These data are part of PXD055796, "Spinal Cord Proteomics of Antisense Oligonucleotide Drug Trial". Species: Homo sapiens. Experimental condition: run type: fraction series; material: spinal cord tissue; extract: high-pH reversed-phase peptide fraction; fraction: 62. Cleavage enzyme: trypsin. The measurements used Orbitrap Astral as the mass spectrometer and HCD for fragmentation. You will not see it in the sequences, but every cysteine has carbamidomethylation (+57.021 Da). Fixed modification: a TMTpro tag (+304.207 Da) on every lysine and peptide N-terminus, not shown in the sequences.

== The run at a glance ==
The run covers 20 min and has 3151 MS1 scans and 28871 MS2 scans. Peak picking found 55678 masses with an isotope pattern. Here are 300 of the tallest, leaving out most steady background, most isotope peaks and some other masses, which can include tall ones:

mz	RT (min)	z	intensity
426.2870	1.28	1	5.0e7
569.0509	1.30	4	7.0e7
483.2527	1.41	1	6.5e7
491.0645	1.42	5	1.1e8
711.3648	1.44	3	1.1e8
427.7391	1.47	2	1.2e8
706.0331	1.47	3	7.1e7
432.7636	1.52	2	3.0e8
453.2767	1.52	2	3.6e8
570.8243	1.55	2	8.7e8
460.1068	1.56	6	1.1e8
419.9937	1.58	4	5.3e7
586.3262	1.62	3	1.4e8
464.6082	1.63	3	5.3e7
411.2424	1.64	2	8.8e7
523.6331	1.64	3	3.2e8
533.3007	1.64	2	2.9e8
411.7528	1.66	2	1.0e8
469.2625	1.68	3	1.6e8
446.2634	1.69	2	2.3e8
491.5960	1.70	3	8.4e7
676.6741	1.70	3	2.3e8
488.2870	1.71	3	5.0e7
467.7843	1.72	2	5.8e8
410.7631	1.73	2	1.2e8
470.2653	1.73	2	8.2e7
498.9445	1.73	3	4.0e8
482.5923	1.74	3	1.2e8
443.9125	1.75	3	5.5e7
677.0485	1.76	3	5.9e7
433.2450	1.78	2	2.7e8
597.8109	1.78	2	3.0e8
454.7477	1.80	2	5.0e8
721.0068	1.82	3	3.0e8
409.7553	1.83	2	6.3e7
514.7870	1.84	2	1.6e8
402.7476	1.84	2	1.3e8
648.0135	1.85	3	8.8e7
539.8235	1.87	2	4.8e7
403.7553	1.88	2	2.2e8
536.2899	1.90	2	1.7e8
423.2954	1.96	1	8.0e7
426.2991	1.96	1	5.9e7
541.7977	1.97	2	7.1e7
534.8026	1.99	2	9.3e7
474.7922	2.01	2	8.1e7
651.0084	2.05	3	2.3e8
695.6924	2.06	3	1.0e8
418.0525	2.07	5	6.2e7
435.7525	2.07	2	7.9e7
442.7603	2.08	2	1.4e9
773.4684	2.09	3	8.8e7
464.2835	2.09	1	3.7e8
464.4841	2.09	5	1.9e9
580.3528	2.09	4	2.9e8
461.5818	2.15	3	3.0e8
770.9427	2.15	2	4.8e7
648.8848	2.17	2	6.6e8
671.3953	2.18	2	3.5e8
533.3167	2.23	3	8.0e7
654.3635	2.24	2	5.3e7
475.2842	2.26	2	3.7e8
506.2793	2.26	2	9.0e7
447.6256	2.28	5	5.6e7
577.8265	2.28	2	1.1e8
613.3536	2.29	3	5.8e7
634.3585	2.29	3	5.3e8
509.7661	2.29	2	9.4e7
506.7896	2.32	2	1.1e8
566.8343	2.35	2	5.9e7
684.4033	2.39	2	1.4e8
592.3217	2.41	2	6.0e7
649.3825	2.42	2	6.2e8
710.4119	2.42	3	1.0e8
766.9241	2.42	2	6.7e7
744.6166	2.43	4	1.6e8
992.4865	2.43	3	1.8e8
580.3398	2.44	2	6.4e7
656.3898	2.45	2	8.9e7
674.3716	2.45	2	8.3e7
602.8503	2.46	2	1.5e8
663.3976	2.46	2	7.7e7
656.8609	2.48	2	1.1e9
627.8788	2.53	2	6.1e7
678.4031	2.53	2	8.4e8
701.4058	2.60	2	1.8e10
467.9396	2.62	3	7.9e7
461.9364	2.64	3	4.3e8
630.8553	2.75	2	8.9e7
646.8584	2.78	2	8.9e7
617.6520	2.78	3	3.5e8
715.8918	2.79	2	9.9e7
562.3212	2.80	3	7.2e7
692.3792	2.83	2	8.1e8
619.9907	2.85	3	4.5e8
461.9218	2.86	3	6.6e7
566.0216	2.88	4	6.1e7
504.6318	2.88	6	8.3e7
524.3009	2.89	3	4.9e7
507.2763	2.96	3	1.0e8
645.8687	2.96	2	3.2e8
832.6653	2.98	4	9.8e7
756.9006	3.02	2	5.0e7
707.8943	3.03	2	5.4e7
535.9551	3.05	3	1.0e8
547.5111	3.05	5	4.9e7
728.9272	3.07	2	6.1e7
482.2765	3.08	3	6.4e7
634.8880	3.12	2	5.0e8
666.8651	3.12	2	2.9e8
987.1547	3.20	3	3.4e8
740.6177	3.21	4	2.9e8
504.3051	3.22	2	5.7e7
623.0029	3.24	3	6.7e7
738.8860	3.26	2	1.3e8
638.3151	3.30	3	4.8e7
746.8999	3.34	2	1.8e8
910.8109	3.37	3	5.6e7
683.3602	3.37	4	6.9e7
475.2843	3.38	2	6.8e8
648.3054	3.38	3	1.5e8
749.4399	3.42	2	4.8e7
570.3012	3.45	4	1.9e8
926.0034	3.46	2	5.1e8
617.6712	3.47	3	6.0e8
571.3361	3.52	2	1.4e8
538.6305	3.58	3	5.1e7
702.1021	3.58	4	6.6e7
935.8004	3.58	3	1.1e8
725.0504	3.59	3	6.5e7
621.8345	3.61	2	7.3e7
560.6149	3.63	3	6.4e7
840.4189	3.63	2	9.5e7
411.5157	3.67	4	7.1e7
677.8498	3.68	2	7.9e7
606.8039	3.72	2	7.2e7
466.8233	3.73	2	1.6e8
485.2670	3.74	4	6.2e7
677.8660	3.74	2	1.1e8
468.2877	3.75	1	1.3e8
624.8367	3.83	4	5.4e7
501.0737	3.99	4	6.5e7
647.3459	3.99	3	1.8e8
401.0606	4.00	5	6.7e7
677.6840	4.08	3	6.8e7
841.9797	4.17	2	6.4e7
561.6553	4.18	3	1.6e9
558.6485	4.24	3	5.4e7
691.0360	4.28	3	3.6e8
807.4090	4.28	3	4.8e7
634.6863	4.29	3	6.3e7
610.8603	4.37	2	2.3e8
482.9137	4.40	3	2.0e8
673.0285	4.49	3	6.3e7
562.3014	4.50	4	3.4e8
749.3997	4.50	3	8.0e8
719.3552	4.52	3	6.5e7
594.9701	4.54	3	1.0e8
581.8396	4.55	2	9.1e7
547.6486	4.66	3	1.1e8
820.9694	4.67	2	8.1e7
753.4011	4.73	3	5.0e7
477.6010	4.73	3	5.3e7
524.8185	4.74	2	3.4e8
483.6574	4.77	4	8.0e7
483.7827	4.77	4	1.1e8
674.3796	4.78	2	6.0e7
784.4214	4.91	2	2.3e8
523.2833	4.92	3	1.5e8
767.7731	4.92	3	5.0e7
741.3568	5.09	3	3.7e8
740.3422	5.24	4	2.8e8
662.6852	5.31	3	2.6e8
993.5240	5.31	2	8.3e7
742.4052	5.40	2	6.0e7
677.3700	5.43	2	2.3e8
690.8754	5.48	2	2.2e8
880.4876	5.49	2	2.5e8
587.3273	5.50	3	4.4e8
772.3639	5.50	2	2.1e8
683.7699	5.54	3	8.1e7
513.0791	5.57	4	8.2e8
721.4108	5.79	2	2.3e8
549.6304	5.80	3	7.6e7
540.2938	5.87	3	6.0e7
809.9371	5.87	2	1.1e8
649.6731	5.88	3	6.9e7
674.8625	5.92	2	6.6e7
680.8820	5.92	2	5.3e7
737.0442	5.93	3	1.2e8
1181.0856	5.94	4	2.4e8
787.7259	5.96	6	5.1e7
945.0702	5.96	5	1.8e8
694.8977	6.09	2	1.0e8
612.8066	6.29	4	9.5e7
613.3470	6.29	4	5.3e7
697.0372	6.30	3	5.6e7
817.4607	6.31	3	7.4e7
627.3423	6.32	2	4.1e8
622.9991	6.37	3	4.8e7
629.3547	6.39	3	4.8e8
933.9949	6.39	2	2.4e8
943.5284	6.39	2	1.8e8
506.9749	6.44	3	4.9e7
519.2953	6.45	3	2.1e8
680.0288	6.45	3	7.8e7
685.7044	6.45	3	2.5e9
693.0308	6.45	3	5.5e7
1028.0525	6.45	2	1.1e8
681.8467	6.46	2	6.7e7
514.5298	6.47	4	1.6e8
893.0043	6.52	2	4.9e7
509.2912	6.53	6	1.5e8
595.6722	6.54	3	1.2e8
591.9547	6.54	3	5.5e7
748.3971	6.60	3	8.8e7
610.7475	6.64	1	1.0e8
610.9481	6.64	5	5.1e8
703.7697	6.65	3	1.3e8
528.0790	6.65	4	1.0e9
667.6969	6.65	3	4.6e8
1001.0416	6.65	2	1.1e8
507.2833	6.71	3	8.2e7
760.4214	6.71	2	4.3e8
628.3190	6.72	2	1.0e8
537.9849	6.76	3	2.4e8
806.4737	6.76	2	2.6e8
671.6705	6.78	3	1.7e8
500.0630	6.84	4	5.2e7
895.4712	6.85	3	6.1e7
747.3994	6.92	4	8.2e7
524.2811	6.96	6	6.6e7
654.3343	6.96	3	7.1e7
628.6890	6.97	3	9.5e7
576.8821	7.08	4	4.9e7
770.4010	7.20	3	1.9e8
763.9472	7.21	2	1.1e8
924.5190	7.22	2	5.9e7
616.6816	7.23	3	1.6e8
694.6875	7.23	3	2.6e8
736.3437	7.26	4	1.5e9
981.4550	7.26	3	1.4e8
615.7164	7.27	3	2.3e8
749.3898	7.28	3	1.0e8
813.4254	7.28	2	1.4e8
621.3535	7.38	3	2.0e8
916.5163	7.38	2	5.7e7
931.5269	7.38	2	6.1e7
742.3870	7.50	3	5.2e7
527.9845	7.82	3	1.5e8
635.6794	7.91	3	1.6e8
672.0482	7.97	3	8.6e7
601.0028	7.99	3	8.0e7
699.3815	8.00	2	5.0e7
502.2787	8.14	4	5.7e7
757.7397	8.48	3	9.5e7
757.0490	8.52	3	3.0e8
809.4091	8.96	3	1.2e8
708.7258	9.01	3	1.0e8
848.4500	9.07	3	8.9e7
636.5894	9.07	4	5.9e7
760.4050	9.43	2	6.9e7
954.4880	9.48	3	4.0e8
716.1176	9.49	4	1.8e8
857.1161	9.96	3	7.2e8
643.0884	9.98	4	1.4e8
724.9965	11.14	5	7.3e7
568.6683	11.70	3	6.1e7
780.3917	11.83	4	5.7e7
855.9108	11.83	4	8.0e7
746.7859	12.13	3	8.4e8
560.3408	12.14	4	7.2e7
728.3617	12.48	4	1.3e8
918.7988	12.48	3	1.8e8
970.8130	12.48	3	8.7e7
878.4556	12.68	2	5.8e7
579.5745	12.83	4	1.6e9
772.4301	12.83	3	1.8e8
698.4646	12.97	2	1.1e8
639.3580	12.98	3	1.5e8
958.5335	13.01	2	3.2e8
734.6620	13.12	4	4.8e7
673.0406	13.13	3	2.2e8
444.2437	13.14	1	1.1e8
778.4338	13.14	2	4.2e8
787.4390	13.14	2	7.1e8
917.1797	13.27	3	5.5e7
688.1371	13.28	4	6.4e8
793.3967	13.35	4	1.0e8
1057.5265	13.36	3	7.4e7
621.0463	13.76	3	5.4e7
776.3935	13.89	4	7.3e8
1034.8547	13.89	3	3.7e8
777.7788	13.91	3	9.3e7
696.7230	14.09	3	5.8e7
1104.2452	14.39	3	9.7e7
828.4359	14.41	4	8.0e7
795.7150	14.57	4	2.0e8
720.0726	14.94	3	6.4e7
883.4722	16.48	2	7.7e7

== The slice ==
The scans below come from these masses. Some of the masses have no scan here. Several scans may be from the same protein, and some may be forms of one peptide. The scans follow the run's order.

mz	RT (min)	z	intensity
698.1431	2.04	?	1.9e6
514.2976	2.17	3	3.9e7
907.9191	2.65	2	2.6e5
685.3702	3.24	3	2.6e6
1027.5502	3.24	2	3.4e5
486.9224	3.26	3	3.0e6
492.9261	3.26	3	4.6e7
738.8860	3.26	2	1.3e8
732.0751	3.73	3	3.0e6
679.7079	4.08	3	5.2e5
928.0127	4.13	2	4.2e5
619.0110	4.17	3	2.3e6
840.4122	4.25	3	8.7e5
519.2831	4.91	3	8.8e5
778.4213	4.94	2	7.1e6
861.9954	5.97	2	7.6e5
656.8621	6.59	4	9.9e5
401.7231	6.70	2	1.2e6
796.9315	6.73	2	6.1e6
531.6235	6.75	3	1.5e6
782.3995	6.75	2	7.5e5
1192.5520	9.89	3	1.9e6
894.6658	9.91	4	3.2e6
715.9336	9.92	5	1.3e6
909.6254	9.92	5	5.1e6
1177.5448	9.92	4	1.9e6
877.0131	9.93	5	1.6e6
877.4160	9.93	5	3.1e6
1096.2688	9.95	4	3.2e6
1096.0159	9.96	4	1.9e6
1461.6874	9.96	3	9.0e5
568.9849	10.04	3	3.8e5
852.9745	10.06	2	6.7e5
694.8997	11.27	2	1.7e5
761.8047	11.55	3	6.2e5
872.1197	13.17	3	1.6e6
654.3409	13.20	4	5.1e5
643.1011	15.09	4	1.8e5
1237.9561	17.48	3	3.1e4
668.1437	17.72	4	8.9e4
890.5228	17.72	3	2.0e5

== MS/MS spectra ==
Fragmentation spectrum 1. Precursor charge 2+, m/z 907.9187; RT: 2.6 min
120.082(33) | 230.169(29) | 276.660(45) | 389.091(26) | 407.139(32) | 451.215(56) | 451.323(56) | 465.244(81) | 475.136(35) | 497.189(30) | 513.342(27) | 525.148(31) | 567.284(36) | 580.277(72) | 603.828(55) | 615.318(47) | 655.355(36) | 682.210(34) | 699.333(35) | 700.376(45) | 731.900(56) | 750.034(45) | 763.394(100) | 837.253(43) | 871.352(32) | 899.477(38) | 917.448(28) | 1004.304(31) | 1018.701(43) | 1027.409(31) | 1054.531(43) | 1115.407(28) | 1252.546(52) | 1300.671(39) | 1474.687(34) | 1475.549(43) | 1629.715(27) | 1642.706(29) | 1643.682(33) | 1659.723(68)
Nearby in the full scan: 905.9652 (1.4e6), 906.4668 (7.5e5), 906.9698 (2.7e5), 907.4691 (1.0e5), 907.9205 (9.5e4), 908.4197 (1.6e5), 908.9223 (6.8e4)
Top hit: CDMCSNYEK
Assignment confidence: good
Alternative assignments: n/a
Protein: Rab GTPase-binding effector protein 1 (RABEP1, Q15276)
Labelled peaks: 451.32 -> y1; 465.24 -> b1; 580.28 -> b2; 871.35 -> b4

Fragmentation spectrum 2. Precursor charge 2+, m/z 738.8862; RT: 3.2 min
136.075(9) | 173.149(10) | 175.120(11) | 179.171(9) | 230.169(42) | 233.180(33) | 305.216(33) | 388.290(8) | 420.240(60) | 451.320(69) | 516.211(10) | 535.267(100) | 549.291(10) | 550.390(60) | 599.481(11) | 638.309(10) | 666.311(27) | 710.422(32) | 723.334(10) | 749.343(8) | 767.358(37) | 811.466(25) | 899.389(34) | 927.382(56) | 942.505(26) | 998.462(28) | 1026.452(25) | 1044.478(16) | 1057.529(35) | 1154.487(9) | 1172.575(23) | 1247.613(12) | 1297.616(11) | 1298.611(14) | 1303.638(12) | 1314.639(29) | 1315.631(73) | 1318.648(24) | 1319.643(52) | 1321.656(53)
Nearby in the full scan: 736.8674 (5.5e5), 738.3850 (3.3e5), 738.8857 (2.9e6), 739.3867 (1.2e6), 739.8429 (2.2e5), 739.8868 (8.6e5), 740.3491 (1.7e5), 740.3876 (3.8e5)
Top hit: DDMTCVK
Assignment confidence: firm
Alternative assignments: n/a
Protein: 4-trimethylaminobutyraldehyde dehydrogenase (ALDH9A1, P49189)
Labelled peaks: 451.32 -> y1; 550.39 -> y2; 710.42 -> y3; 811.47 -> y4; 942.51 -> y5; 1057.53 -> y6; 420.24 -> b1; 535.27 -> b2; 666.31 -> b3; 767.36 -> b4; 927.38 -> b5; 1026.45 -> b6; 749.34 -> b4-18; 638.31 -> a3; 899.39 -> a5; 998.46 -> a6; 305.22 -> cleaved tag

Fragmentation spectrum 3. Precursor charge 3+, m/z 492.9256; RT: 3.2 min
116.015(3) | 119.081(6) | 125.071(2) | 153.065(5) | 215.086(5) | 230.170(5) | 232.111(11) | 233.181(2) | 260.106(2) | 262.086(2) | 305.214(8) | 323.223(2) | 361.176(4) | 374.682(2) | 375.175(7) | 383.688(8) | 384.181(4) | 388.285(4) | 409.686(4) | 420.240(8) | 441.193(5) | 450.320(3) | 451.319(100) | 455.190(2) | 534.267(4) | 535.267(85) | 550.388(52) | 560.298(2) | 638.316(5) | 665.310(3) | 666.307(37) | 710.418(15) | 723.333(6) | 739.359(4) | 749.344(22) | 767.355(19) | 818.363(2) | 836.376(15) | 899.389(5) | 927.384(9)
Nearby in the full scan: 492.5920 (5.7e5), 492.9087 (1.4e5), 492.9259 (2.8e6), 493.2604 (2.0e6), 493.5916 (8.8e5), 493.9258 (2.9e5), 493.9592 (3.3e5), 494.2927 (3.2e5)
Same neutral mass as scan 2, at another charge and at about the same time. The peaks in common include scan 2's b1, b2, b3, b4, b5, y1, y2 and y3.
Top hit: DDMTCVK
Assignment confidence: firm
Alternative assignments: n/a
Protein: 4-trimethylaminobutyraldehyde dehydrogenase (ALDH9A1, P49189)
Labelled peaks: 451.32 -> y1; 550.39 -> y2; 710.42 -> y3; 420.24 -> b1; 535.27 -> b2; 666.31 -> b3; 767.36 -> b4; 927.38 -> b5; 749.34 -> b4-18; 638.32 -> a3; 739.36 -> a4; 899.39 -> a5; 232.11 -> internal CV-28; 260.11 -> internal CV; 262.09 -> internal TC; 305.21 -> cleaved tag

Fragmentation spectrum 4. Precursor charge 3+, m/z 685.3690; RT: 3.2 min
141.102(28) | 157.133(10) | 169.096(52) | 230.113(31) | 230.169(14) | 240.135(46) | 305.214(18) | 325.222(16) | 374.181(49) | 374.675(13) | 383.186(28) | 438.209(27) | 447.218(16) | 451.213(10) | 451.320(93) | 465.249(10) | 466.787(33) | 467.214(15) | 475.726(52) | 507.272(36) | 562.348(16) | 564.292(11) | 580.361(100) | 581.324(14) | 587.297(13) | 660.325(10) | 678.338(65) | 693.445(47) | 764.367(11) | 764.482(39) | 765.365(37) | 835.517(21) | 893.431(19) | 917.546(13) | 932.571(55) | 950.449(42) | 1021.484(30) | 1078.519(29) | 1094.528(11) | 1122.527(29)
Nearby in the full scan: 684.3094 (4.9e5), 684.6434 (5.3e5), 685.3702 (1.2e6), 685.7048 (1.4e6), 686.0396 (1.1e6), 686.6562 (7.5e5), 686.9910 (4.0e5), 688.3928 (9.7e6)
Top hit: SDGNSQGATPAAIEK
Assignment confidence: firm
Alternative assignments: n/a
Protein: Collagen alpha-1(VI) chain (COL6A1, P12109)
Labelled peaks: 451.32 -> y1; 580.36 -> y2; 693.45 -> y3; 764.48 -> y4; 835.52 -> y5; 932.57 -> y6; 466.79 -> y6^2+; 507.27 -> b2; 564.29 -> b3; 678.34 -> b4; 765.37 -> b5; 893.43 -> b6; 950.45 -> b7; 1021.48 -> b8; 1122.53 -> b9; 562.35 -> y2-18; 660.33 -> b4-18; 141.10 -> internal PA-28; 169.10 -> internal PA; 230.11 -> internal GAT; 240.14 -> internal PAA; 305.21 -> cleaved tag

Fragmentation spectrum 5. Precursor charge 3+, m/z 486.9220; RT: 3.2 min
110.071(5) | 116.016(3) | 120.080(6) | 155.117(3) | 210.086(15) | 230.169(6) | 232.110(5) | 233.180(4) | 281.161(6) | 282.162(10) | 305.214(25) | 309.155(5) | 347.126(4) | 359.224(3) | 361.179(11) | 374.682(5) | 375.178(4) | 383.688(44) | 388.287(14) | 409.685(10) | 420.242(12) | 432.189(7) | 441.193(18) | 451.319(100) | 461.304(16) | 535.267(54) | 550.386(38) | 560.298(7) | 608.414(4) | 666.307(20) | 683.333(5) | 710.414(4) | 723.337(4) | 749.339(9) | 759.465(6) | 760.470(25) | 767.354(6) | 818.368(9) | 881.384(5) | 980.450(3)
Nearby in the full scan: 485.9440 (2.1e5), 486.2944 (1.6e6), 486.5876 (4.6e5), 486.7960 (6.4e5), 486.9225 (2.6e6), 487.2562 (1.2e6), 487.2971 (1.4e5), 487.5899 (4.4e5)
Relative to scan 3, this peptide measures about 18.01 Da lighter. Shared peaks include scan 3's b1, b2, b3, y1, y2 and y3. Shifted by that mass: scan 3's b4 to 749.34.
Top hit: DDMT[-18.0106]CVK
Assignment confidence: good
Alternative assignments: n/a
Protein: 4-trimethylaminobutyraldehyde dehydrogenase (ALDH9A1, P49189)
Labelled peaks: 451.32 -> y1; 550.39 -> y2; 710.41 -> y3; 420.24 -> b1; 535.27 -> b2; 666.31 -> b3; 749.34 -> b4; 305.21 -> cleaved tag

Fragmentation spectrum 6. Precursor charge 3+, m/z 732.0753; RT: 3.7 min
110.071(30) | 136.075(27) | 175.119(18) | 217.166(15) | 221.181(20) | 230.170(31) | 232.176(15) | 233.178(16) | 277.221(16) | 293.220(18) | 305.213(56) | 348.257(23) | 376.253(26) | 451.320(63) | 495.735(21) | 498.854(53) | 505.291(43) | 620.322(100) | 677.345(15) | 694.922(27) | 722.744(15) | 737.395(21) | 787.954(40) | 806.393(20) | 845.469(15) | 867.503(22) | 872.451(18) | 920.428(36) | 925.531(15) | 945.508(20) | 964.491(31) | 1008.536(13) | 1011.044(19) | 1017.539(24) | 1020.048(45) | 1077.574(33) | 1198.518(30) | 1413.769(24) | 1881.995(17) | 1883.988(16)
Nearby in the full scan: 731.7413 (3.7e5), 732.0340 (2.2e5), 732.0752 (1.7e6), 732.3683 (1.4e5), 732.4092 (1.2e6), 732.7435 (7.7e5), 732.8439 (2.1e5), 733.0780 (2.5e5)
Top hit: AEDGENYDIKK
Assignment confidence: firm
Alternative assignments: n/a
Protein: Tubulin-specific chaperone A (TBCA, O75347)
Labelled peaks: 451.32 -> y1; 498.85 -> y3^2+; 694.92 -> y6^2+; 787.95 -> y8^2+; 845.47 -> y9^2+; 376.25 -> b1; 505.29 -> b2; 620.32 -> b3; 677.35 -> b4; 806.39 -> b5; 920.43 -> b6; 1198.52 -> b8; 872.45 -> b10^2+; 348.26 -> a1; 136.08 -> immonium Y; 305.21 -> cleaved tag

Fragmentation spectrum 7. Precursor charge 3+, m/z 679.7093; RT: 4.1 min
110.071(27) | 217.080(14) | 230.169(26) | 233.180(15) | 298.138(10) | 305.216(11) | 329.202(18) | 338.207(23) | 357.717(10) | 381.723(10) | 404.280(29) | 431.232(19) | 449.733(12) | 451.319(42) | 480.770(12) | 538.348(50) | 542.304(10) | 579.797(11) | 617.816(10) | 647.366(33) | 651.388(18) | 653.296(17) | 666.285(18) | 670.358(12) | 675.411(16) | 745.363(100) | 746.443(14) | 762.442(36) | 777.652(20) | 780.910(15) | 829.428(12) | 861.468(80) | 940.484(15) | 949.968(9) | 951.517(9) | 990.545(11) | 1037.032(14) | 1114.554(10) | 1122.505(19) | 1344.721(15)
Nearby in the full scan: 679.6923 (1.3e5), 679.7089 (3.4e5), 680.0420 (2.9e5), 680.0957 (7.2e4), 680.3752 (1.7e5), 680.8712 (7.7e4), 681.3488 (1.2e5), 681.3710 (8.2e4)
Top hit: VNEVDVSEVSHSK
Assignment confidence: firm
Alternative assignments: n/a
Protein: Disks large homolog 2 (DLG2, Q15700)
Labelled peaks: 451.32 -> y1; 538.35 -> y2; 675.41 -> y3; 338.21 -> y3^2+; 762.44 -> y4; 381.72 -> y4^2+; 990.55 -> y6; 404.28 -> b1; 647.37 -> b3; 746.44 -> b4; 861.47 -> b5; 329.20 -> y3-18^2+; 217.08 -> internal SE; 110.07 -> immonium H; 305.22 -> cleaved tag

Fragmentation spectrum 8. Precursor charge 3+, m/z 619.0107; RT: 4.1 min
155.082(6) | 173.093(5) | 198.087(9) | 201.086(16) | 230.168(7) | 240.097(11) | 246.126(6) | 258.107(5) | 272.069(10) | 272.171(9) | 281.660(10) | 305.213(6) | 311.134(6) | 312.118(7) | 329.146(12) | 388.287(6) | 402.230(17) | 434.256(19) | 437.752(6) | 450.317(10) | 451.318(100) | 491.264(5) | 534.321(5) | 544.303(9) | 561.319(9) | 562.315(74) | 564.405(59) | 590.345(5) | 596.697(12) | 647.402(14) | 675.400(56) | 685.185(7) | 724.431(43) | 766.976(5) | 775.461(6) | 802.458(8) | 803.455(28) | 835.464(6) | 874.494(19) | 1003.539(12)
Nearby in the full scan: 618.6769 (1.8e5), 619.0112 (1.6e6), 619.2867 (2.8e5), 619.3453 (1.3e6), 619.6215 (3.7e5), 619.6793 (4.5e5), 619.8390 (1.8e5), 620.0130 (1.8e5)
Top hit: EQIQAEQCLK
Assignment confidence: firm
Alternative assignments: n/a
Protein: Rab GTPase-binding effector protein 1 (RABEP1, Q15276)
Labelled peaks: 451.32 -> y1; 564.41 -> y2; 724.43 -> y3; 491.26 -> y5^2+; 434.26 -> b1; 562.32 -> b2; 675.40 -> b3; 803.46 -> b4; 874.49 -> b5; 1003.54 -> b6; 835.46 -> y4-17; 544.30 -> b2-18; 534.32 -> a2; 647.40 -> a3; 775.46 -> a4; 173.09 -> internal AE-28; 201.09 -> internal AE; 240.10 -> internal EQ-18; 258.11 -> internal EQ; 311.13 -> internal QAE-18; 329.15 -> internal QAE; 305.21 -> cleaved tag

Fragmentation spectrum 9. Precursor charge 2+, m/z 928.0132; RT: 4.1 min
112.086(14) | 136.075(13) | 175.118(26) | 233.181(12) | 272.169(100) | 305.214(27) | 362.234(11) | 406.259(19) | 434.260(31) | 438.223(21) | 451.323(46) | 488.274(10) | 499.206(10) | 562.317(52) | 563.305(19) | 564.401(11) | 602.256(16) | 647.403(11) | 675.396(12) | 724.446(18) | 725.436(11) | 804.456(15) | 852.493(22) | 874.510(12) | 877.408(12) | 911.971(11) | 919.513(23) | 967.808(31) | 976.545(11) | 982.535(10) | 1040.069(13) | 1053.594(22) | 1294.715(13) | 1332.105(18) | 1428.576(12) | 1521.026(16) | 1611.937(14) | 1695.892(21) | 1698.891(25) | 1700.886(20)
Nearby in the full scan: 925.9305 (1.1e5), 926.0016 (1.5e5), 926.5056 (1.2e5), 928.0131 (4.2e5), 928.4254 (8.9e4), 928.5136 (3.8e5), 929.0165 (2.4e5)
The same neutral mass as scan 8, at another charge and at about the same time. The peaks in common include that scan's b1, b2, b3, b5, y1, y2 and y3.
Top hit: EQIQAEQCLK
Assignment confidence: firm
Alternative assignments: n/a
Protein: Rab GTPase-binding effector protein 1 (RABEP1, Q15276)
Labelled peaks: 451.32 -> y1; 564.40 -> y2; 724.45 -> y3; 852.49 -> y4; 434.26 -> b1; 562.32 -> b2; 675.40 -> b3; 874.51 -> b5; 406.26 -> a1; 647.40 -> a3; 919.51 -> prec-17^2+; 305.21 -> cleaved tag

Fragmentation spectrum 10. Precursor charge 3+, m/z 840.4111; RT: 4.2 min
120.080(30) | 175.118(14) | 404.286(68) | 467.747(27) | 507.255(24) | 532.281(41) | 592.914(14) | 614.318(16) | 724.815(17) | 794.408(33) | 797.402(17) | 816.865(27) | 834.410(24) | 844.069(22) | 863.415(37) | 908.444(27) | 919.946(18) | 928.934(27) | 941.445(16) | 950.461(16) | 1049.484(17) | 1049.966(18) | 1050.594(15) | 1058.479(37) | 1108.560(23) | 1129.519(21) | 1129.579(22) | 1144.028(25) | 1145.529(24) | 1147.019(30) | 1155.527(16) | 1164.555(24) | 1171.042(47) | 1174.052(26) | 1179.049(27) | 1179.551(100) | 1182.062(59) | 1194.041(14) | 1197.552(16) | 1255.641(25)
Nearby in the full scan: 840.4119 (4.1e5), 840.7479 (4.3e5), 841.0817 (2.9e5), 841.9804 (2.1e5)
Top hit: VSGDRDENSFSLNSSISSSAR
Assignment confidence: firm
Alternative assignments: n/a
Protein: Microtubule-associated protein 2 (MAP2, P11137)
Labelled peaks: 175.12 -> y1; 507.26 -> y5; 794.41 -> y8; 908.44 -> y9; 1108.56 -> y11; 1255.64 -> y12; 928.93 -> y17^2+; 1058.48 -> y20^2+; 404.29 -> b1; 467.75 -> b6^2+; 532.28 -> b7^2+; 863.42 -> b13^2+; 950.46 -> b15^2+; 919.95 -> y17-18^2+; 1049.48 -> y20-18^2+; 1049.97 -> y20-17^2+; 797.40 -> b12-18^2+; 941.45 -> b15-18^2+; 1164.56 -> b20-17^2+; 834.41 -> prec-18^3+; 120.08 -> immonium F

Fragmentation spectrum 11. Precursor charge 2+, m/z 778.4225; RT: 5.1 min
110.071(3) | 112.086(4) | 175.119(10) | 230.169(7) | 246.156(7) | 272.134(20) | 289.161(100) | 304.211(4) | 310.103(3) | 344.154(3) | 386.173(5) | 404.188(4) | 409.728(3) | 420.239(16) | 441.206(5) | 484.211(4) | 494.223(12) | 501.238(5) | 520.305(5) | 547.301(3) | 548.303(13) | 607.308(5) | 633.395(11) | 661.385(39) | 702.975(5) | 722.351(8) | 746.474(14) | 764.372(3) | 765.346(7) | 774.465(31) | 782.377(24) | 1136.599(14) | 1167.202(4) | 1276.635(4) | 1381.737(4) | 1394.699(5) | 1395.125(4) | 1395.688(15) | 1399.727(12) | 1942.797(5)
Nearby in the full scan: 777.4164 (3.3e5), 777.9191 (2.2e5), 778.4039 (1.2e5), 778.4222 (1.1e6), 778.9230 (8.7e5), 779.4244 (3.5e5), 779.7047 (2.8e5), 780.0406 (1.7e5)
Top hit: DQLLPPSPN[+0.9840]NR
Assignment confidence: firm
Alternative assignments: n/a
Protein: Collagen alpha-1(VI) chain (COL6A1, P12109)
Labelled peaks: 175.12 -> y1; 289.16 -> y2; 404.19 -> y3; 501.24 -> y4; 782.38 -> y7; 1136.60 -> y10; 420.24 -> b1; 548.30 -> b2; 661.39 -> b3; 774.47 -> b4; 1381.74 -> b10; 272.13 -> y2-17; 484.21 -> y4-17; 764.37 -> y7-18; 765.35 -> y7-17; 520.31 -> a2; 633.40 -> a3; 746.47 -> a4; 494.22 -> internal PPSPN[+0.9840]; 112.09 -> immonium R-17

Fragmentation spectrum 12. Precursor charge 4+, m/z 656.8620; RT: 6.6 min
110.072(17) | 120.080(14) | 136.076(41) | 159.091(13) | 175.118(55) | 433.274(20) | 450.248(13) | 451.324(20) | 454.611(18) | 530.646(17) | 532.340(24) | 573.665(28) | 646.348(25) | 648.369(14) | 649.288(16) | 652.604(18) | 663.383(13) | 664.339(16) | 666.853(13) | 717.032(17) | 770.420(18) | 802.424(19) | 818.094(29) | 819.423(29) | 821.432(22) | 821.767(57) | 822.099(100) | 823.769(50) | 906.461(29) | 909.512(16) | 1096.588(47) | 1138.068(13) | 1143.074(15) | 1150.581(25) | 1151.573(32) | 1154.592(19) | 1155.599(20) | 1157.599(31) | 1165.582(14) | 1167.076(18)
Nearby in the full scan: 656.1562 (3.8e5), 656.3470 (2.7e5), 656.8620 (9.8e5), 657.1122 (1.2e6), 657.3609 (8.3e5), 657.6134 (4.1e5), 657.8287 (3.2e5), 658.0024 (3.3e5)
Top hit: QVMQDELDRKEEQVLR
Assignment confidence: good
Alternative assignments: n/a
Protein: Unconventional myosin-Va (MYO5A, Q9Y4I1)
Labelled peaks: 175.12 -> y1; 454.61 -> y8^3+; 530.65 -> y10^3+; 573.67 -> y11^3+; 1096.59 -> y15^2+; 433.27 -> b1; 532.34 -> b2; 663.38 -> b3; 906.46 -> b5; 646.35 -> b3-17; 652.60 -> prec-17^4+

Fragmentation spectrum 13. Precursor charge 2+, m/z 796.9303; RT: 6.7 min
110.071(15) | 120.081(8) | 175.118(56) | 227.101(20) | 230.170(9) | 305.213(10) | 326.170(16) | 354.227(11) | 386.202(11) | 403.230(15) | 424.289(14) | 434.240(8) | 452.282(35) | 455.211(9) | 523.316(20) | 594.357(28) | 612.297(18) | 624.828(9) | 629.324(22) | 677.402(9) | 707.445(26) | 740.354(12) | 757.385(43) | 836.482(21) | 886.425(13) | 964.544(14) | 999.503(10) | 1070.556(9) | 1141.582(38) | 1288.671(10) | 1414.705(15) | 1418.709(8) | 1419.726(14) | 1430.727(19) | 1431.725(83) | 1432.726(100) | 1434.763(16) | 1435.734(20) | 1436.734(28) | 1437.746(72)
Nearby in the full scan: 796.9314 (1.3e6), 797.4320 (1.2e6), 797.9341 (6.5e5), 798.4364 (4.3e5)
Top hit: FAALEQPEVER
Assignment confidence: firm
Alternative assignments: n/a
Protein: Microtubule-associated protein 2 (MAP2, P11137)
Labelled peaks: 175.12 -> y1; 403.23 -> y3; 629.32 -> y5; 757.39 -> y6; 886.43 -> y7; 999.50 -> y8; 1070.56 -> y9; 1141.58 -> y10; 452.28 -> b1; 523.32 -> b2; 594.36 -> b3; 707.45 -> b4; 836.48 -> b5; 964.54 -> b6; 386.20 -> y3-17; 612.30 -> y5-17; 740.35 -> y6-17; 424.29 -> a1; 227.10 -> internal PE; 326.17 -> internal PEV; 455.21 -> internal PEVE; 120.08 -> immonium F; 305.21 -> cleaved tag

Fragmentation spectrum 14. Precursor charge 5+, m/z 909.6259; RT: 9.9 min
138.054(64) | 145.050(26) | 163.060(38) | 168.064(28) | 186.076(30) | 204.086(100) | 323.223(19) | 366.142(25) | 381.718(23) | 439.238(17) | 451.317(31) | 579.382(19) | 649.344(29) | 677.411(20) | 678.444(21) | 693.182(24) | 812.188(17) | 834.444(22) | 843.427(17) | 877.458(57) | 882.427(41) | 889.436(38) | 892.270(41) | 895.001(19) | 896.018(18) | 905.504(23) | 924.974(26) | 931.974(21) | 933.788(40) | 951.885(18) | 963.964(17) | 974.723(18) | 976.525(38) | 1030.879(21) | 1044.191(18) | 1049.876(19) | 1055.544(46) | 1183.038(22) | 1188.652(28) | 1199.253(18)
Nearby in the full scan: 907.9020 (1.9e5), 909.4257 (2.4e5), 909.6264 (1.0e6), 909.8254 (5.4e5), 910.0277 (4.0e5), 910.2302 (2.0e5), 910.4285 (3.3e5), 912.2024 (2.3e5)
Top hit: TENLDVIVN[+1378.4757]VSDTESWDQHVQK via the M+1 peak
Assignment confidence: good
Alternative assignments: n/a
Protein: Sodium/potassium-transporting ATPase subunit beta-2 (ATP1B2, P14415)
Labelled peaks: 451.32 -> y1; 579.38 -> y2; 678.44 -> y3; 882.43 -> y12^2+; 931.97 -> y13^2+; 649.34 -> b3; 877.46 -> b5; 976.53 -> b6; 138.05 -> oxonium HexNAc fragment; 168.06 -> oxonium HexNAc-2H2O; 186.08 -> oxonium HexNAc-H2O; 204.09 -> oxonium HexNAc; 366.14 -> oxonium HexHexNAc; 812.19 -> Y5^5+; 1055.54 -> Y0^3+

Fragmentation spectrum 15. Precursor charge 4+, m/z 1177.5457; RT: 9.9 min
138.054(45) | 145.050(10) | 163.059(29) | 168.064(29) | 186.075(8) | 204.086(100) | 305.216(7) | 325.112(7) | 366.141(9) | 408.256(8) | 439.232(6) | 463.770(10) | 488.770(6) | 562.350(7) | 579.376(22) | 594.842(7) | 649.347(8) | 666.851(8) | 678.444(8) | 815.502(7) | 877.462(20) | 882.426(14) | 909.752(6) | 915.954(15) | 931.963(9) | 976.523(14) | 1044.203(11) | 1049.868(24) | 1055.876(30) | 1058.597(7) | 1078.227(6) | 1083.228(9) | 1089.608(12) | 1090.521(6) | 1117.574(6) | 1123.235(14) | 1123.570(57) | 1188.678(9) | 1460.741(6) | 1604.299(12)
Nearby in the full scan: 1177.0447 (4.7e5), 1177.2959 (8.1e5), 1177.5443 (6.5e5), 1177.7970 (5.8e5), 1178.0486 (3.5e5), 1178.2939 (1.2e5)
Top hit: unknown

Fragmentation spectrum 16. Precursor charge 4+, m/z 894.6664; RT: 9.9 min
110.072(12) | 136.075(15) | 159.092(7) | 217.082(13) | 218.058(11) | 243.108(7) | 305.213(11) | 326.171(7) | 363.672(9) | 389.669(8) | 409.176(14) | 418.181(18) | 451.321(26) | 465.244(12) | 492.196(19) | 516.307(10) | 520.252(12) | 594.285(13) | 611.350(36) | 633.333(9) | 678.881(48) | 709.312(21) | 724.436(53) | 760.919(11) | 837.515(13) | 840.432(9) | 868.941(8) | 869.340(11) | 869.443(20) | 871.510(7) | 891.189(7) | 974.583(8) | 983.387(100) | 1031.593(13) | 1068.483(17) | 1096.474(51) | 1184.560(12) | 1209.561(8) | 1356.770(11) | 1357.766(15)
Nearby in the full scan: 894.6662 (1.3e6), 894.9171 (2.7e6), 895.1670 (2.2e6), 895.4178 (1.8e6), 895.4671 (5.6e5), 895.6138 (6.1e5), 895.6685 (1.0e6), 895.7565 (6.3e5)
Top hit: CEDCGGLLSEGDNQGCYPLDGHILCK
Assignment confidence: firm
Alternative assignments: n/a
Protein: Lipoma-preferred partner (LPP, Q93052)
Labelled peaks: 451.32 -> y1; 611.35 -> y2; 724.44 -> y3; 837.52 -> y4; 974.58 -> y5; 1031.59 -> y6; 516.31 -> y6^2+; 1356.77 -> y9; 678.88 -> y9^2+; 840.43 -> y11^2+; 868.94 -> y12^2+; 465.24 -> b1; 594.29 -> b2; 709.31 -> b3; 869.34 -> b4; 983.39 -> b6; 1096.47 -> b7; 1209.56 -> b8; 1068.48 -> a7; 217.08 -> internal SE; 218.06 -> internal CG; 243.11 -> internal NQ; 326.17 -> internal PLD; 520.25 -> internal PLDGH; 633.33 -> internal PLDGHI; 110.07 -> immonium H; 136.08 -> immonium Y; 305.21 -> cleaved tag; 1357.77 -> y9 13C

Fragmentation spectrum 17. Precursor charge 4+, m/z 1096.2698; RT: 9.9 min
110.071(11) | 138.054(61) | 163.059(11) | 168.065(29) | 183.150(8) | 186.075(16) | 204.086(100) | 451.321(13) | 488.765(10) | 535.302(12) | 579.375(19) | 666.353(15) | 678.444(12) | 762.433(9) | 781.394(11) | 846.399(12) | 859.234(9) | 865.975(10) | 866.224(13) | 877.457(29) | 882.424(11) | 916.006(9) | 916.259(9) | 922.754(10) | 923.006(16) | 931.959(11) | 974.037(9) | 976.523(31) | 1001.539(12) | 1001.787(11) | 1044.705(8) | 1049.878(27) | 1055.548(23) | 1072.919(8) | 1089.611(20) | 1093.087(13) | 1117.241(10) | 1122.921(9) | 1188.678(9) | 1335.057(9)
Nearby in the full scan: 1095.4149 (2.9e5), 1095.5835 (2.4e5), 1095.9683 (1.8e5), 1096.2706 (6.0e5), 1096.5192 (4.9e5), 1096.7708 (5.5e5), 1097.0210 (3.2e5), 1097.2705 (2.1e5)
Top hit: none found

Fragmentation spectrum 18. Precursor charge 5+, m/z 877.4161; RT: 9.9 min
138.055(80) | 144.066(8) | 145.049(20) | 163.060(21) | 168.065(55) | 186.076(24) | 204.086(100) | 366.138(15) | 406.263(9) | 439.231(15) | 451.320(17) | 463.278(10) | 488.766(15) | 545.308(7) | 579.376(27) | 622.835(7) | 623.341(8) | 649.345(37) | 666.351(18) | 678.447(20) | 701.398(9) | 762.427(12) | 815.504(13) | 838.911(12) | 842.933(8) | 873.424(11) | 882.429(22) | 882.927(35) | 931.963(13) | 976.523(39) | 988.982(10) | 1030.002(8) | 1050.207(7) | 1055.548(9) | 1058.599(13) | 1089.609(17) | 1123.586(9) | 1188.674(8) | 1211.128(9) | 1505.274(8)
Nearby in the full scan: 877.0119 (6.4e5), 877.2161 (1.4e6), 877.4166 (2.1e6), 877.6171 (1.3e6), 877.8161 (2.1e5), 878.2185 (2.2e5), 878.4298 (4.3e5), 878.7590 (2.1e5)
Top hit: no confident match

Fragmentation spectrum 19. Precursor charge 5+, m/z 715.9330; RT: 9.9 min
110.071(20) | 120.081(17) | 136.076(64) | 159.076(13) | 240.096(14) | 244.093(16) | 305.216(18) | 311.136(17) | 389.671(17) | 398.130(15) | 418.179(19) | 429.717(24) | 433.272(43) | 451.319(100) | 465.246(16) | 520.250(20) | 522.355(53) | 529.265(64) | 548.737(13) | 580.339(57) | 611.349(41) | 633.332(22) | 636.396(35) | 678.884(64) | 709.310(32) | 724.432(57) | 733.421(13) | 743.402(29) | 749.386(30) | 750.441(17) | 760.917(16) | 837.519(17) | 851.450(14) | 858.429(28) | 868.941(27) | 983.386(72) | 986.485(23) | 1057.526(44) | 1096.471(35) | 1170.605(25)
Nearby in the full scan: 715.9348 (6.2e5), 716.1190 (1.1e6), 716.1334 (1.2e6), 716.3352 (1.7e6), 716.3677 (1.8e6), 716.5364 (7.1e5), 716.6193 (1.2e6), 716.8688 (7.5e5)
Same neutral mass as scan 16, in a different charge state and at about the same time. Shared peaks include scan 16's b6, b7, y1, y2, y3, y4, y9^2+ and y12^2+.
Top hit: CEDCGGLLSEGDNQGCYPLDGHILCK
Assignment confidence: good
Alternative assignments: n/a
Protein: Lipoma-preferred partner (LPP, Q93052)
Labelled peaks: 451.32 -> y1; 611.35 -> y2; 724.43 -> y3; 837.52 -> y4; 678.88 -> y9^2+; 868.94 -> y12^2+; 465.25 -> b1; 709.31 -> b3; 983.39 -> b6; 1096.47 -> b7; 520.25 -> internal PLDGH; 633.33 -> internal PLDGHI; 110.07 -> immonium H; 136.08 -> immonium Y; 305.22 -> cleaved tag

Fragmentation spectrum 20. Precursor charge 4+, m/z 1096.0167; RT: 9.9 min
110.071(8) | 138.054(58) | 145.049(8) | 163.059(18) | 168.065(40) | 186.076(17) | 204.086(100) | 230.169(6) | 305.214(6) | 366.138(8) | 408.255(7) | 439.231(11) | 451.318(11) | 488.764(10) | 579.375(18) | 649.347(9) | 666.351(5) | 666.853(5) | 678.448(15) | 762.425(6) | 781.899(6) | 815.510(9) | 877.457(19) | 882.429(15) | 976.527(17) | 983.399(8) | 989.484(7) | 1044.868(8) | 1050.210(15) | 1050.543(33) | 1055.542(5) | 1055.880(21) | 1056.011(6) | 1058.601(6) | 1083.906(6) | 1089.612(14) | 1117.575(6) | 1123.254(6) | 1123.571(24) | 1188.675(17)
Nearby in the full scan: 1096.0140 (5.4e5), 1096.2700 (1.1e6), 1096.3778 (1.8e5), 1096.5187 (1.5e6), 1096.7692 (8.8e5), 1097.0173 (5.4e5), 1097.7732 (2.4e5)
Top hit: TENLDVIVN[+1216.4229]VSDTESWDQHVQK
Assignment confidence: good
Alternative assignments: n/a
Protein: Sodium/potassium-transporting ATPase subunit beta-2 (ATP1B2, P14415)
Labelled peaks: 451.32 -> y1; 579.38 -> y2; 678.45 -> y3; 815.51 -> y4; 408.26 -> y4^2+; 1058.60 -> y6; 666.35 -> y8^2+; 882.43 -> y12^2+; 649.35 -> b3; 762.43 -> b4; 877.46 -> b5; 976.53 -> b6; 1089.61 -> b7; 1188.68 -> b8; 138.05 -> oxonium HexNAc fragment; 168.07 -> oxonium HexNAc-2H2O; 186.08 -> oxonium HexNAc-H2O; 204.09 -> oxonium HexNAc; 366.14 -> oxonium HexHexNAc; 1055.54 -> Y0^3+; 1123.25 -> Y1^3+; 110.07 -> immonium H; 305.21 -> cleaved tag; 666.85 -> y8^2+ 13C

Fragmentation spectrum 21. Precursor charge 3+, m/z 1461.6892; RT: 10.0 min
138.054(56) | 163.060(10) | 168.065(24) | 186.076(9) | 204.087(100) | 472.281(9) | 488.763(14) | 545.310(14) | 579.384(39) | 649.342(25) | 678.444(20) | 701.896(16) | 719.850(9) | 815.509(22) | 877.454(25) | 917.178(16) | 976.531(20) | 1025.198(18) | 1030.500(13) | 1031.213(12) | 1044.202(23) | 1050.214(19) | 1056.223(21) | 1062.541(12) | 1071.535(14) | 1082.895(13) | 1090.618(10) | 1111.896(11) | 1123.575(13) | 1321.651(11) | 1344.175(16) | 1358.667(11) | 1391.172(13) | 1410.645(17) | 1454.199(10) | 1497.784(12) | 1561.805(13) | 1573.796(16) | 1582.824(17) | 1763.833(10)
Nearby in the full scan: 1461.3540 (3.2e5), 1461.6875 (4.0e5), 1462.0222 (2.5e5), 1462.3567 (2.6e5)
Top hit: not identified

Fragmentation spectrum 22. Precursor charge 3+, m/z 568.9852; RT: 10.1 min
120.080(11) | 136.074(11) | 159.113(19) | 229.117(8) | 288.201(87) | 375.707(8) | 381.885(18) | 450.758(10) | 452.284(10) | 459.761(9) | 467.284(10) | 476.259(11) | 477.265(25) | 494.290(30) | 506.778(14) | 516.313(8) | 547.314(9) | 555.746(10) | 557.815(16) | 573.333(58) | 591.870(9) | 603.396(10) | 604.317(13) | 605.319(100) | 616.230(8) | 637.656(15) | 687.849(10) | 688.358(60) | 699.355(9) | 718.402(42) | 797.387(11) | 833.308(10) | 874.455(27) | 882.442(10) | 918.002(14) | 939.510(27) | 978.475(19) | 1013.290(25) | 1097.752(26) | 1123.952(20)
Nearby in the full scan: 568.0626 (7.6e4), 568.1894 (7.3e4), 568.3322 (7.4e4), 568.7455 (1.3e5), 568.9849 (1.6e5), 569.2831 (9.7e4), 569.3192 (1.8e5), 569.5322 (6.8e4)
Top hit: GDQILSVN[+0.9840]GIDLR
Assignment confidence: firm
Alternative assignments: n/a
Protein: Disks large homolog 2 (DLG2, Q15700)
Labelled peaks: 288.20 -> y2; 516.31 -> y4; 573.33 -> y5; 688.36 -> y6; 874.46 -> y8; 477.27 -> b2; 605.32 -> b3; 718.40 -> b4; 229.12 -> internal ID

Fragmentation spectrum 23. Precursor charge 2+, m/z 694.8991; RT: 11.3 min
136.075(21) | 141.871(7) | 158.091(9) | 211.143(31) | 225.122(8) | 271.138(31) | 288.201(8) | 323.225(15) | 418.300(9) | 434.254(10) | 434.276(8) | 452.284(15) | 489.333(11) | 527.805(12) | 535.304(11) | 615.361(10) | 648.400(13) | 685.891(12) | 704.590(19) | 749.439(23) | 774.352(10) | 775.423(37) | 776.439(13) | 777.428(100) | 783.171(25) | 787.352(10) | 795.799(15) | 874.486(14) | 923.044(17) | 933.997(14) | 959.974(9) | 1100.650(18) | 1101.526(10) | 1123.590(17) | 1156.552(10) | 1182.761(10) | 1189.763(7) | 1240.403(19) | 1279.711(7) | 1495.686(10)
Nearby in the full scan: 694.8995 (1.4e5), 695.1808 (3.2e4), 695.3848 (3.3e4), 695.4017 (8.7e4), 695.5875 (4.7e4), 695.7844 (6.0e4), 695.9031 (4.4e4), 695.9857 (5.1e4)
Top hit: ETLEPLIQAA
Assignment confidence: firm
Alternative assignments: n/a
Protein: Unconventional myosin-Va (MYO5A, Q9Y4I1)
Labelled peaks: 434.25 -> b1; 535.30 -> b2; 648.40 -> b3; 777.43 -> b4; 874.49 -> b5; 1100.65 -> b7; 271.14 -> y3-18; 749.44 -> a4; 685.89 -> prec-18^2+; 452.28 -> internal PLIQ

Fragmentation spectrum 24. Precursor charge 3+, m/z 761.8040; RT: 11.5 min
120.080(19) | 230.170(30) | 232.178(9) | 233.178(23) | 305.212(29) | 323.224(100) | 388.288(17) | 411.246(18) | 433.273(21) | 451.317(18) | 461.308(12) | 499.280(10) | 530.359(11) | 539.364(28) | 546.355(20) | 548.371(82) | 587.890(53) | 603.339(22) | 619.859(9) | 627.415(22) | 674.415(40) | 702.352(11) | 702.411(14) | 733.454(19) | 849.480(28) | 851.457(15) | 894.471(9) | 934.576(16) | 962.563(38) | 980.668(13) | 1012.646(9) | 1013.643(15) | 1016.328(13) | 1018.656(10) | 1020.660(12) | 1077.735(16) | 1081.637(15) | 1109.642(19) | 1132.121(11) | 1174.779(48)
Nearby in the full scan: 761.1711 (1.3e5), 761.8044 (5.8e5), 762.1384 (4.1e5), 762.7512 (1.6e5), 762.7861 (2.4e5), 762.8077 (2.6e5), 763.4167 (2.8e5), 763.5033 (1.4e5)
Top hit: GGPSVFLFPPKPK
Assignment confidence: good
Alternative assignments: n/a
Protein: Immunoglobulin gamma-1 heavy chain (P0DOX5) (or a close relative)
Labelled peaks: 451.32 -> y1; 548.37 -> y2; 980.67 -> y3; 1077.74 -> y4; 539.36 -> y4^2+; 1174.78 -> y5; 587.89 -> y5^2+; 603.34 -> b4; 702.41 -> b5; 849.48 -> b6; 962.56 -> b7; 1109.64 -> b8; 530.36 -> y2-18; 674.42 -> a5; 1081.64 -> a8; 627.42 -> internal PPK; 120.08 -> immonium F; 305.21 -> cleaved tag

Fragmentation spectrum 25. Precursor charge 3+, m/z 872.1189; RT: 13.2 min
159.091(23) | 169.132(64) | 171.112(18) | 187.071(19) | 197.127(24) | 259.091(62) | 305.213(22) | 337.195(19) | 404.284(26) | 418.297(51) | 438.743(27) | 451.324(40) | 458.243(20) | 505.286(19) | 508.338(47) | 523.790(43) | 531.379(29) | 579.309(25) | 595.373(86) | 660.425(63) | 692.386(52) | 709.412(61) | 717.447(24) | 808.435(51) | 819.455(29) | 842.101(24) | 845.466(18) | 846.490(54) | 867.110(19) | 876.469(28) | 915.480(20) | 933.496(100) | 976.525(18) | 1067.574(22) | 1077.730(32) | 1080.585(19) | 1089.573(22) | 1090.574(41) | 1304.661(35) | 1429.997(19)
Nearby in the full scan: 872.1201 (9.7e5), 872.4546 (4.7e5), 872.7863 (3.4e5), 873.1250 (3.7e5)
Top hit: VAGTGEGGLEEMVEELNSGK
Assignment confidence: firm
Alternative assignments: n/a
Protein: Drebrin-like protein (DBNL, Q9UJU6)
Labelled peaks: 451.32 -> y1; 508.34 -> y2; 595.37 -> y3; 709.41 -> y4; 1080.59 -> y7; 404.28 -> b1; 819.46 -> b6; 876.47 -> b7; 933.50 -> b8; 1304.66 -> b11; 692.39 -> y4-17; 915.48 -> b8-18; 305.21 -> cleaved tag

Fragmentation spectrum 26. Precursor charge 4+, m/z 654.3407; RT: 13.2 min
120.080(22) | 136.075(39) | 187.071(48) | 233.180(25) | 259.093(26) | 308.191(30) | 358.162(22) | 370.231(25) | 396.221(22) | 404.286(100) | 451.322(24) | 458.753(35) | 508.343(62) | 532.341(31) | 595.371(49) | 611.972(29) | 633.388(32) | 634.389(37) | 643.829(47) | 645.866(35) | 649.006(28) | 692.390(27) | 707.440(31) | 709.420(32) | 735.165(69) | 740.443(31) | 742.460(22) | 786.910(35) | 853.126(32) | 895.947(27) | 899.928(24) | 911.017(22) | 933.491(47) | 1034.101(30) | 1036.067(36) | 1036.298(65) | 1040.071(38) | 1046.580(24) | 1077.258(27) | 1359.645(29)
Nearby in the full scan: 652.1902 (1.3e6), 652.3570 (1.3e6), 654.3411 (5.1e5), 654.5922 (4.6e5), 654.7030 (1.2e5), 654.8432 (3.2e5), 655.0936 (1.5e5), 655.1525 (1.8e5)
The same neutral mass as scan 25, in a different charge state and at about the same time. Recurring here: scan 25's b1, b8, y1, y2, y3 and y4.
Top hit: VAGTGEGGLEEMVEELNSGK
Assignment confidence: good
Alternative assignments: n/a
Protein: Drebrin-like protein (DBNL, Q9UJU6)
Labelled peaks: 451.32 -> y1; 508.34 -> y2; 595.37 -> y3; 709.42 -> y4; 404.29 -> b1; 532.34 -> b3; 633.39 -> b4; 933.49 -> b8; 1046.58 -> b9; 692.39 -> y4-17; 358.16 -> internal VEE

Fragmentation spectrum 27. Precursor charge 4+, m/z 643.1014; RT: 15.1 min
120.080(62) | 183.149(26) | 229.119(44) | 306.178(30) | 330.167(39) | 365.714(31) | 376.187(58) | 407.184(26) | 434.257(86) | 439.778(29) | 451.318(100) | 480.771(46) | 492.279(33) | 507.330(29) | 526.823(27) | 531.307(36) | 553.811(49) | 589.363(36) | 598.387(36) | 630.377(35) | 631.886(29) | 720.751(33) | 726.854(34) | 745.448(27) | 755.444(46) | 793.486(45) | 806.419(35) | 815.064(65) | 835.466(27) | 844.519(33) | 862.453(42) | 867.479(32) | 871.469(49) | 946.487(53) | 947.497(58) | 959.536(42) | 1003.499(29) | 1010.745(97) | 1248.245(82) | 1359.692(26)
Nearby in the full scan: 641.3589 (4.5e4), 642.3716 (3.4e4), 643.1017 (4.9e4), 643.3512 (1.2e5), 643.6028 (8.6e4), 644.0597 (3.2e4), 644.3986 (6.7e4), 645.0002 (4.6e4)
Top hit: EPVTLDFLDAELENDIK
Assignment confidence: good
Alternative assignments: n/a
Protein: Voltage-dependent calcium channel subunit alpha-2/delta-1 (CACNA2D1, P54289)
Labelled peaks: 451.32 -> y1; 434.26 -> b1; 531.31 -> b2; 630.38 -> b3; 844.52 -> b5; 959.54 -> b6; 330.17 -> internal TLD; 376.19 -> internal LDF; 120.08 -> immonium F

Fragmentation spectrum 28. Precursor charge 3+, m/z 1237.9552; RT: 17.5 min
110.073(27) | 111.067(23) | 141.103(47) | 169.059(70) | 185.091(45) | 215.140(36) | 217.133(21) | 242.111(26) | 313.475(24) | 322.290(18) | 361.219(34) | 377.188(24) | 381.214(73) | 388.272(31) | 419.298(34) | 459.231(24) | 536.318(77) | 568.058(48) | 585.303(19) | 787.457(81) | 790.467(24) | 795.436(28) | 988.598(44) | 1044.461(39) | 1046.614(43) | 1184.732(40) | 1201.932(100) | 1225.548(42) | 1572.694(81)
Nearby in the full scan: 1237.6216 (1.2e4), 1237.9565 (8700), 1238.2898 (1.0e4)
Top hit: GVIESVVTIEDDFITVVQTTTDEGESGSHSVR via the M+1 peak
Assignment confidence: tentative
Alternative assignments: n/a
Protein: Microtubule-associated protein 2 (MAP2, P11137), if the peptide is right
Labelled peaks: 361.22 -> y3; 585.30 -> y5; 1044.46 -> y10; 790.47 -> b5; 988.60 -> b7; 1572.69 -> y15-18; 1184.73 -> b9-18; 110.07 -> immonium H

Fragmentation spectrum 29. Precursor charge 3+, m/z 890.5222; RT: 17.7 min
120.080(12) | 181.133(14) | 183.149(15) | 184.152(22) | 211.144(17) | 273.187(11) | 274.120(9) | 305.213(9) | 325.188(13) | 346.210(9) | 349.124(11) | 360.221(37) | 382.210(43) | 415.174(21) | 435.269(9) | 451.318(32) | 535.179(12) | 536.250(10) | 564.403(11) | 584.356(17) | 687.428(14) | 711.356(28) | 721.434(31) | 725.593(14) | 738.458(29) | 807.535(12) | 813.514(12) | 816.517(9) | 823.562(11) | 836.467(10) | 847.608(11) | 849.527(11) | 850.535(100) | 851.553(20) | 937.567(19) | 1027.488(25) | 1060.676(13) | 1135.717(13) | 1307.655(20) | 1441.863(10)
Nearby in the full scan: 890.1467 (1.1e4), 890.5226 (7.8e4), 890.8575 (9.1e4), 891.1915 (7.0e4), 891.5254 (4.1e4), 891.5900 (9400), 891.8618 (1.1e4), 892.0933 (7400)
Top hit: IFTALPLGNPIYQMLELK
Assignment confidence: good
Alternative assignments: n/a
Protein: Fucose-1-phosphate guanylyltransferase (FPGT, O14772)
Labelled peaks: 451.32 -> y1; 564.40 -> y2; 937.57 -> y5; 850.54 -> b5; 1060.68 -> b7; 1441.86 -> b11; 325.19 -> internal NPI; 382.21 -> internal PLGN; 536.25 -> internal IYQM; 120.08 -> immonium F; 305.21 -> cleaved tag

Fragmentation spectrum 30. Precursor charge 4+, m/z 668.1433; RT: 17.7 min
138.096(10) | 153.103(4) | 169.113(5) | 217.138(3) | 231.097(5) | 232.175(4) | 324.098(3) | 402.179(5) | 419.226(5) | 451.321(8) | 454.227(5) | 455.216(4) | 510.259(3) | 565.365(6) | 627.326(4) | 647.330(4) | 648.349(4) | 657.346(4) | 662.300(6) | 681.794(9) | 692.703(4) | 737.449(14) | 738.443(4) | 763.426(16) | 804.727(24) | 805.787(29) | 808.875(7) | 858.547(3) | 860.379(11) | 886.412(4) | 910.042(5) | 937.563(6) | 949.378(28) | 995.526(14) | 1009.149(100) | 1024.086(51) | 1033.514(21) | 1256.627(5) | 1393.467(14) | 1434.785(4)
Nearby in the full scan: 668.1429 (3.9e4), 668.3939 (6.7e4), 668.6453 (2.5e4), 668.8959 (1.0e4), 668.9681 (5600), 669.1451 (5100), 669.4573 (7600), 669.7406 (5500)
Top hit: IFTALPLGNPIYQMLELK
Assignment confidence: tentative
Alternative assignments: n/a
Protein: Fucose-1-phosphate guanylyltransferase (FPGT, O14772), if the peptide is right
Labelled peaks: 451.32 -> y1; 937.56 -> y5; 565.37 -> b2; 737.45 -> b4

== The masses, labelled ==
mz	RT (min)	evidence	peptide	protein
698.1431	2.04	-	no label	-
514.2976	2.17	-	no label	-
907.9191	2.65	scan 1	CDMCSNYEK	RABEP1
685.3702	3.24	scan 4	SDGNSQGATPAAIEK	COL6A1
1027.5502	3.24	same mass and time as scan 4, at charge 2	SDGNSQGATPAAIEK	COL6A1
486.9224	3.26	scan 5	DDMT[-18.0106]CVK	ALDH9A1
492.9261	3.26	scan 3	DDMTCVK	ALDH9A1
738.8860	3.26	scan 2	DDMTCVK	ALDH9A1
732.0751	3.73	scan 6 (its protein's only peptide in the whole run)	AEDGENYDIKK	TBCA (rests on one peptide)
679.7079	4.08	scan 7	VNEVDVSEVSHSK	DLG2
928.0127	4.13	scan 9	EQIQAEQCLK	RABEP1
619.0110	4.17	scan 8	EQIQAEQCLK	RABEP1
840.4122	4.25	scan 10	VSGDRDENSFSLNSSISSSAR	MAP2
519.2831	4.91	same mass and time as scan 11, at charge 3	DQLLPPSPN[+0.9840]NR	COL6A1
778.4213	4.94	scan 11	DQLLPPSPN[+0.9840]NR	COL6A1
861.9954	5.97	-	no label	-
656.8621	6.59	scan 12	QVMQDELDRKEEQVLR	MYO5A
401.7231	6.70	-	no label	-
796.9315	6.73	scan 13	FAALEQPEVER	MAP2
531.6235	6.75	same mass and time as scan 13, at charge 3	FAALEQPEVER	MAP2
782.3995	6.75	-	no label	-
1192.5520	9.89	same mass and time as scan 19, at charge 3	CEDCGGLLSEGDNQGCYPLDGHILCK	LPP
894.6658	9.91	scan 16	CEDCGGLLSEGDNQGCYPLDGHILCK	LPP
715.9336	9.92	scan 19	CEDCGGLLSEGDNQGCYPLDGHILCK	LPP
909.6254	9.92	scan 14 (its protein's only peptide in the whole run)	TENLDVIVN[+1378.4757]VSDTESWDQHVQK via the M+1 peak	ATP1B2 (rests on one peptide)
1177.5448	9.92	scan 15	no label	-
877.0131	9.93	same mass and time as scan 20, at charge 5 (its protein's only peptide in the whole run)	TENLDVIVN[+1216.4229]VSDTESWDQHVQK	ATP1B2 (rests on one peptide)
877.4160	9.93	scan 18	no label	-
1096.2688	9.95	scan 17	no label	-
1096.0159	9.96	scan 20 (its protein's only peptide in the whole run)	TENLDVIVN[+1216.4229]VSDTESWDQHVQK	ATP1B2 (rests on one peptide)
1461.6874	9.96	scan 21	no label	-
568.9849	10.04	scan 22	GDQILSVN[+0.9840]GIDLR	DLG2
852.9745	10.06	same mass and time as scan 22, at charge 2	GDQILSVN[+0.9840]GIDLR	DLG2
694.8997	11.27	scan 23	ETLEPLIQAA	MYO5A
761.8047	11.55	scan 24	GGPSVFLFPPKPK	Immunoglobulin gamma-1 heavy chain (P0DOX5) (or a close relative)
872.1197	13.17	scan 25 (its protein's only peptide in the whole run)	VAGTGEGGLEEMVEELNSGK	DBNL (rests on one peptide)
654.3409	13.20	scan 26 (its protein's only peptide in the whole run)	VAGTGEGGLEEMVEELNSGK	DBNL (rests on one peptide)
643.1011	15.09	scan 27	EPVTLDFLDAELENDIK	CACNA2D1
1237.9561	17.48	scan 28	GVIESVVTIEDDFITVVQTTTDEGESGSHSVR via the M+1 peak (uncertain)	MAP2, if the peptide is right
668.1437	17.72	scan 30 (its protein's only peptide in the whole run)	IFTALPLGNPIYQMLELK (uncertain)	FPGT, if the peptide is right (rests on one peptide)
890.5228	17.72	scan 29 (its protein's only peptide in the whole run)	IFTALPLGNPIYQMLELK	FPGT (rests on one peptide)

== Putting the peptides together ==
- Scans 1, 8 and 9: 2 peptides of Rab GTPase-binding effector protein 1 (RABEP1, Q15276). These scans cover residues 533-541 and 711-720 of its 862 residues.
- Scans 4 and 11: 2 peptides of Collagen alpha-1(VI) chain (COL6A1, P12109). These scans cover residues 712-722 and 943-957 of its 1028 residues.
- Scans 7 and 22: 2 peptides of Disks large homolog 2 (DLG2, Q15700). These scans cover residues 153-165 and 464-476 of its 870 residues.
- Scans 10 and 13: 2 peptides of Microtubule-associated protein 2 (MAP2, P11137). These scans cover residues 1311-1321 and 1554-1574 of its 1827 residues. Scan 28 may belong here too.
- Scans 12 and 23: 2 peptides of Unconventional myosin-Va (MYO5A, Q9Y4I1). These scans cover residues 1170-1185 and 1742-1751 of its 1855 residues.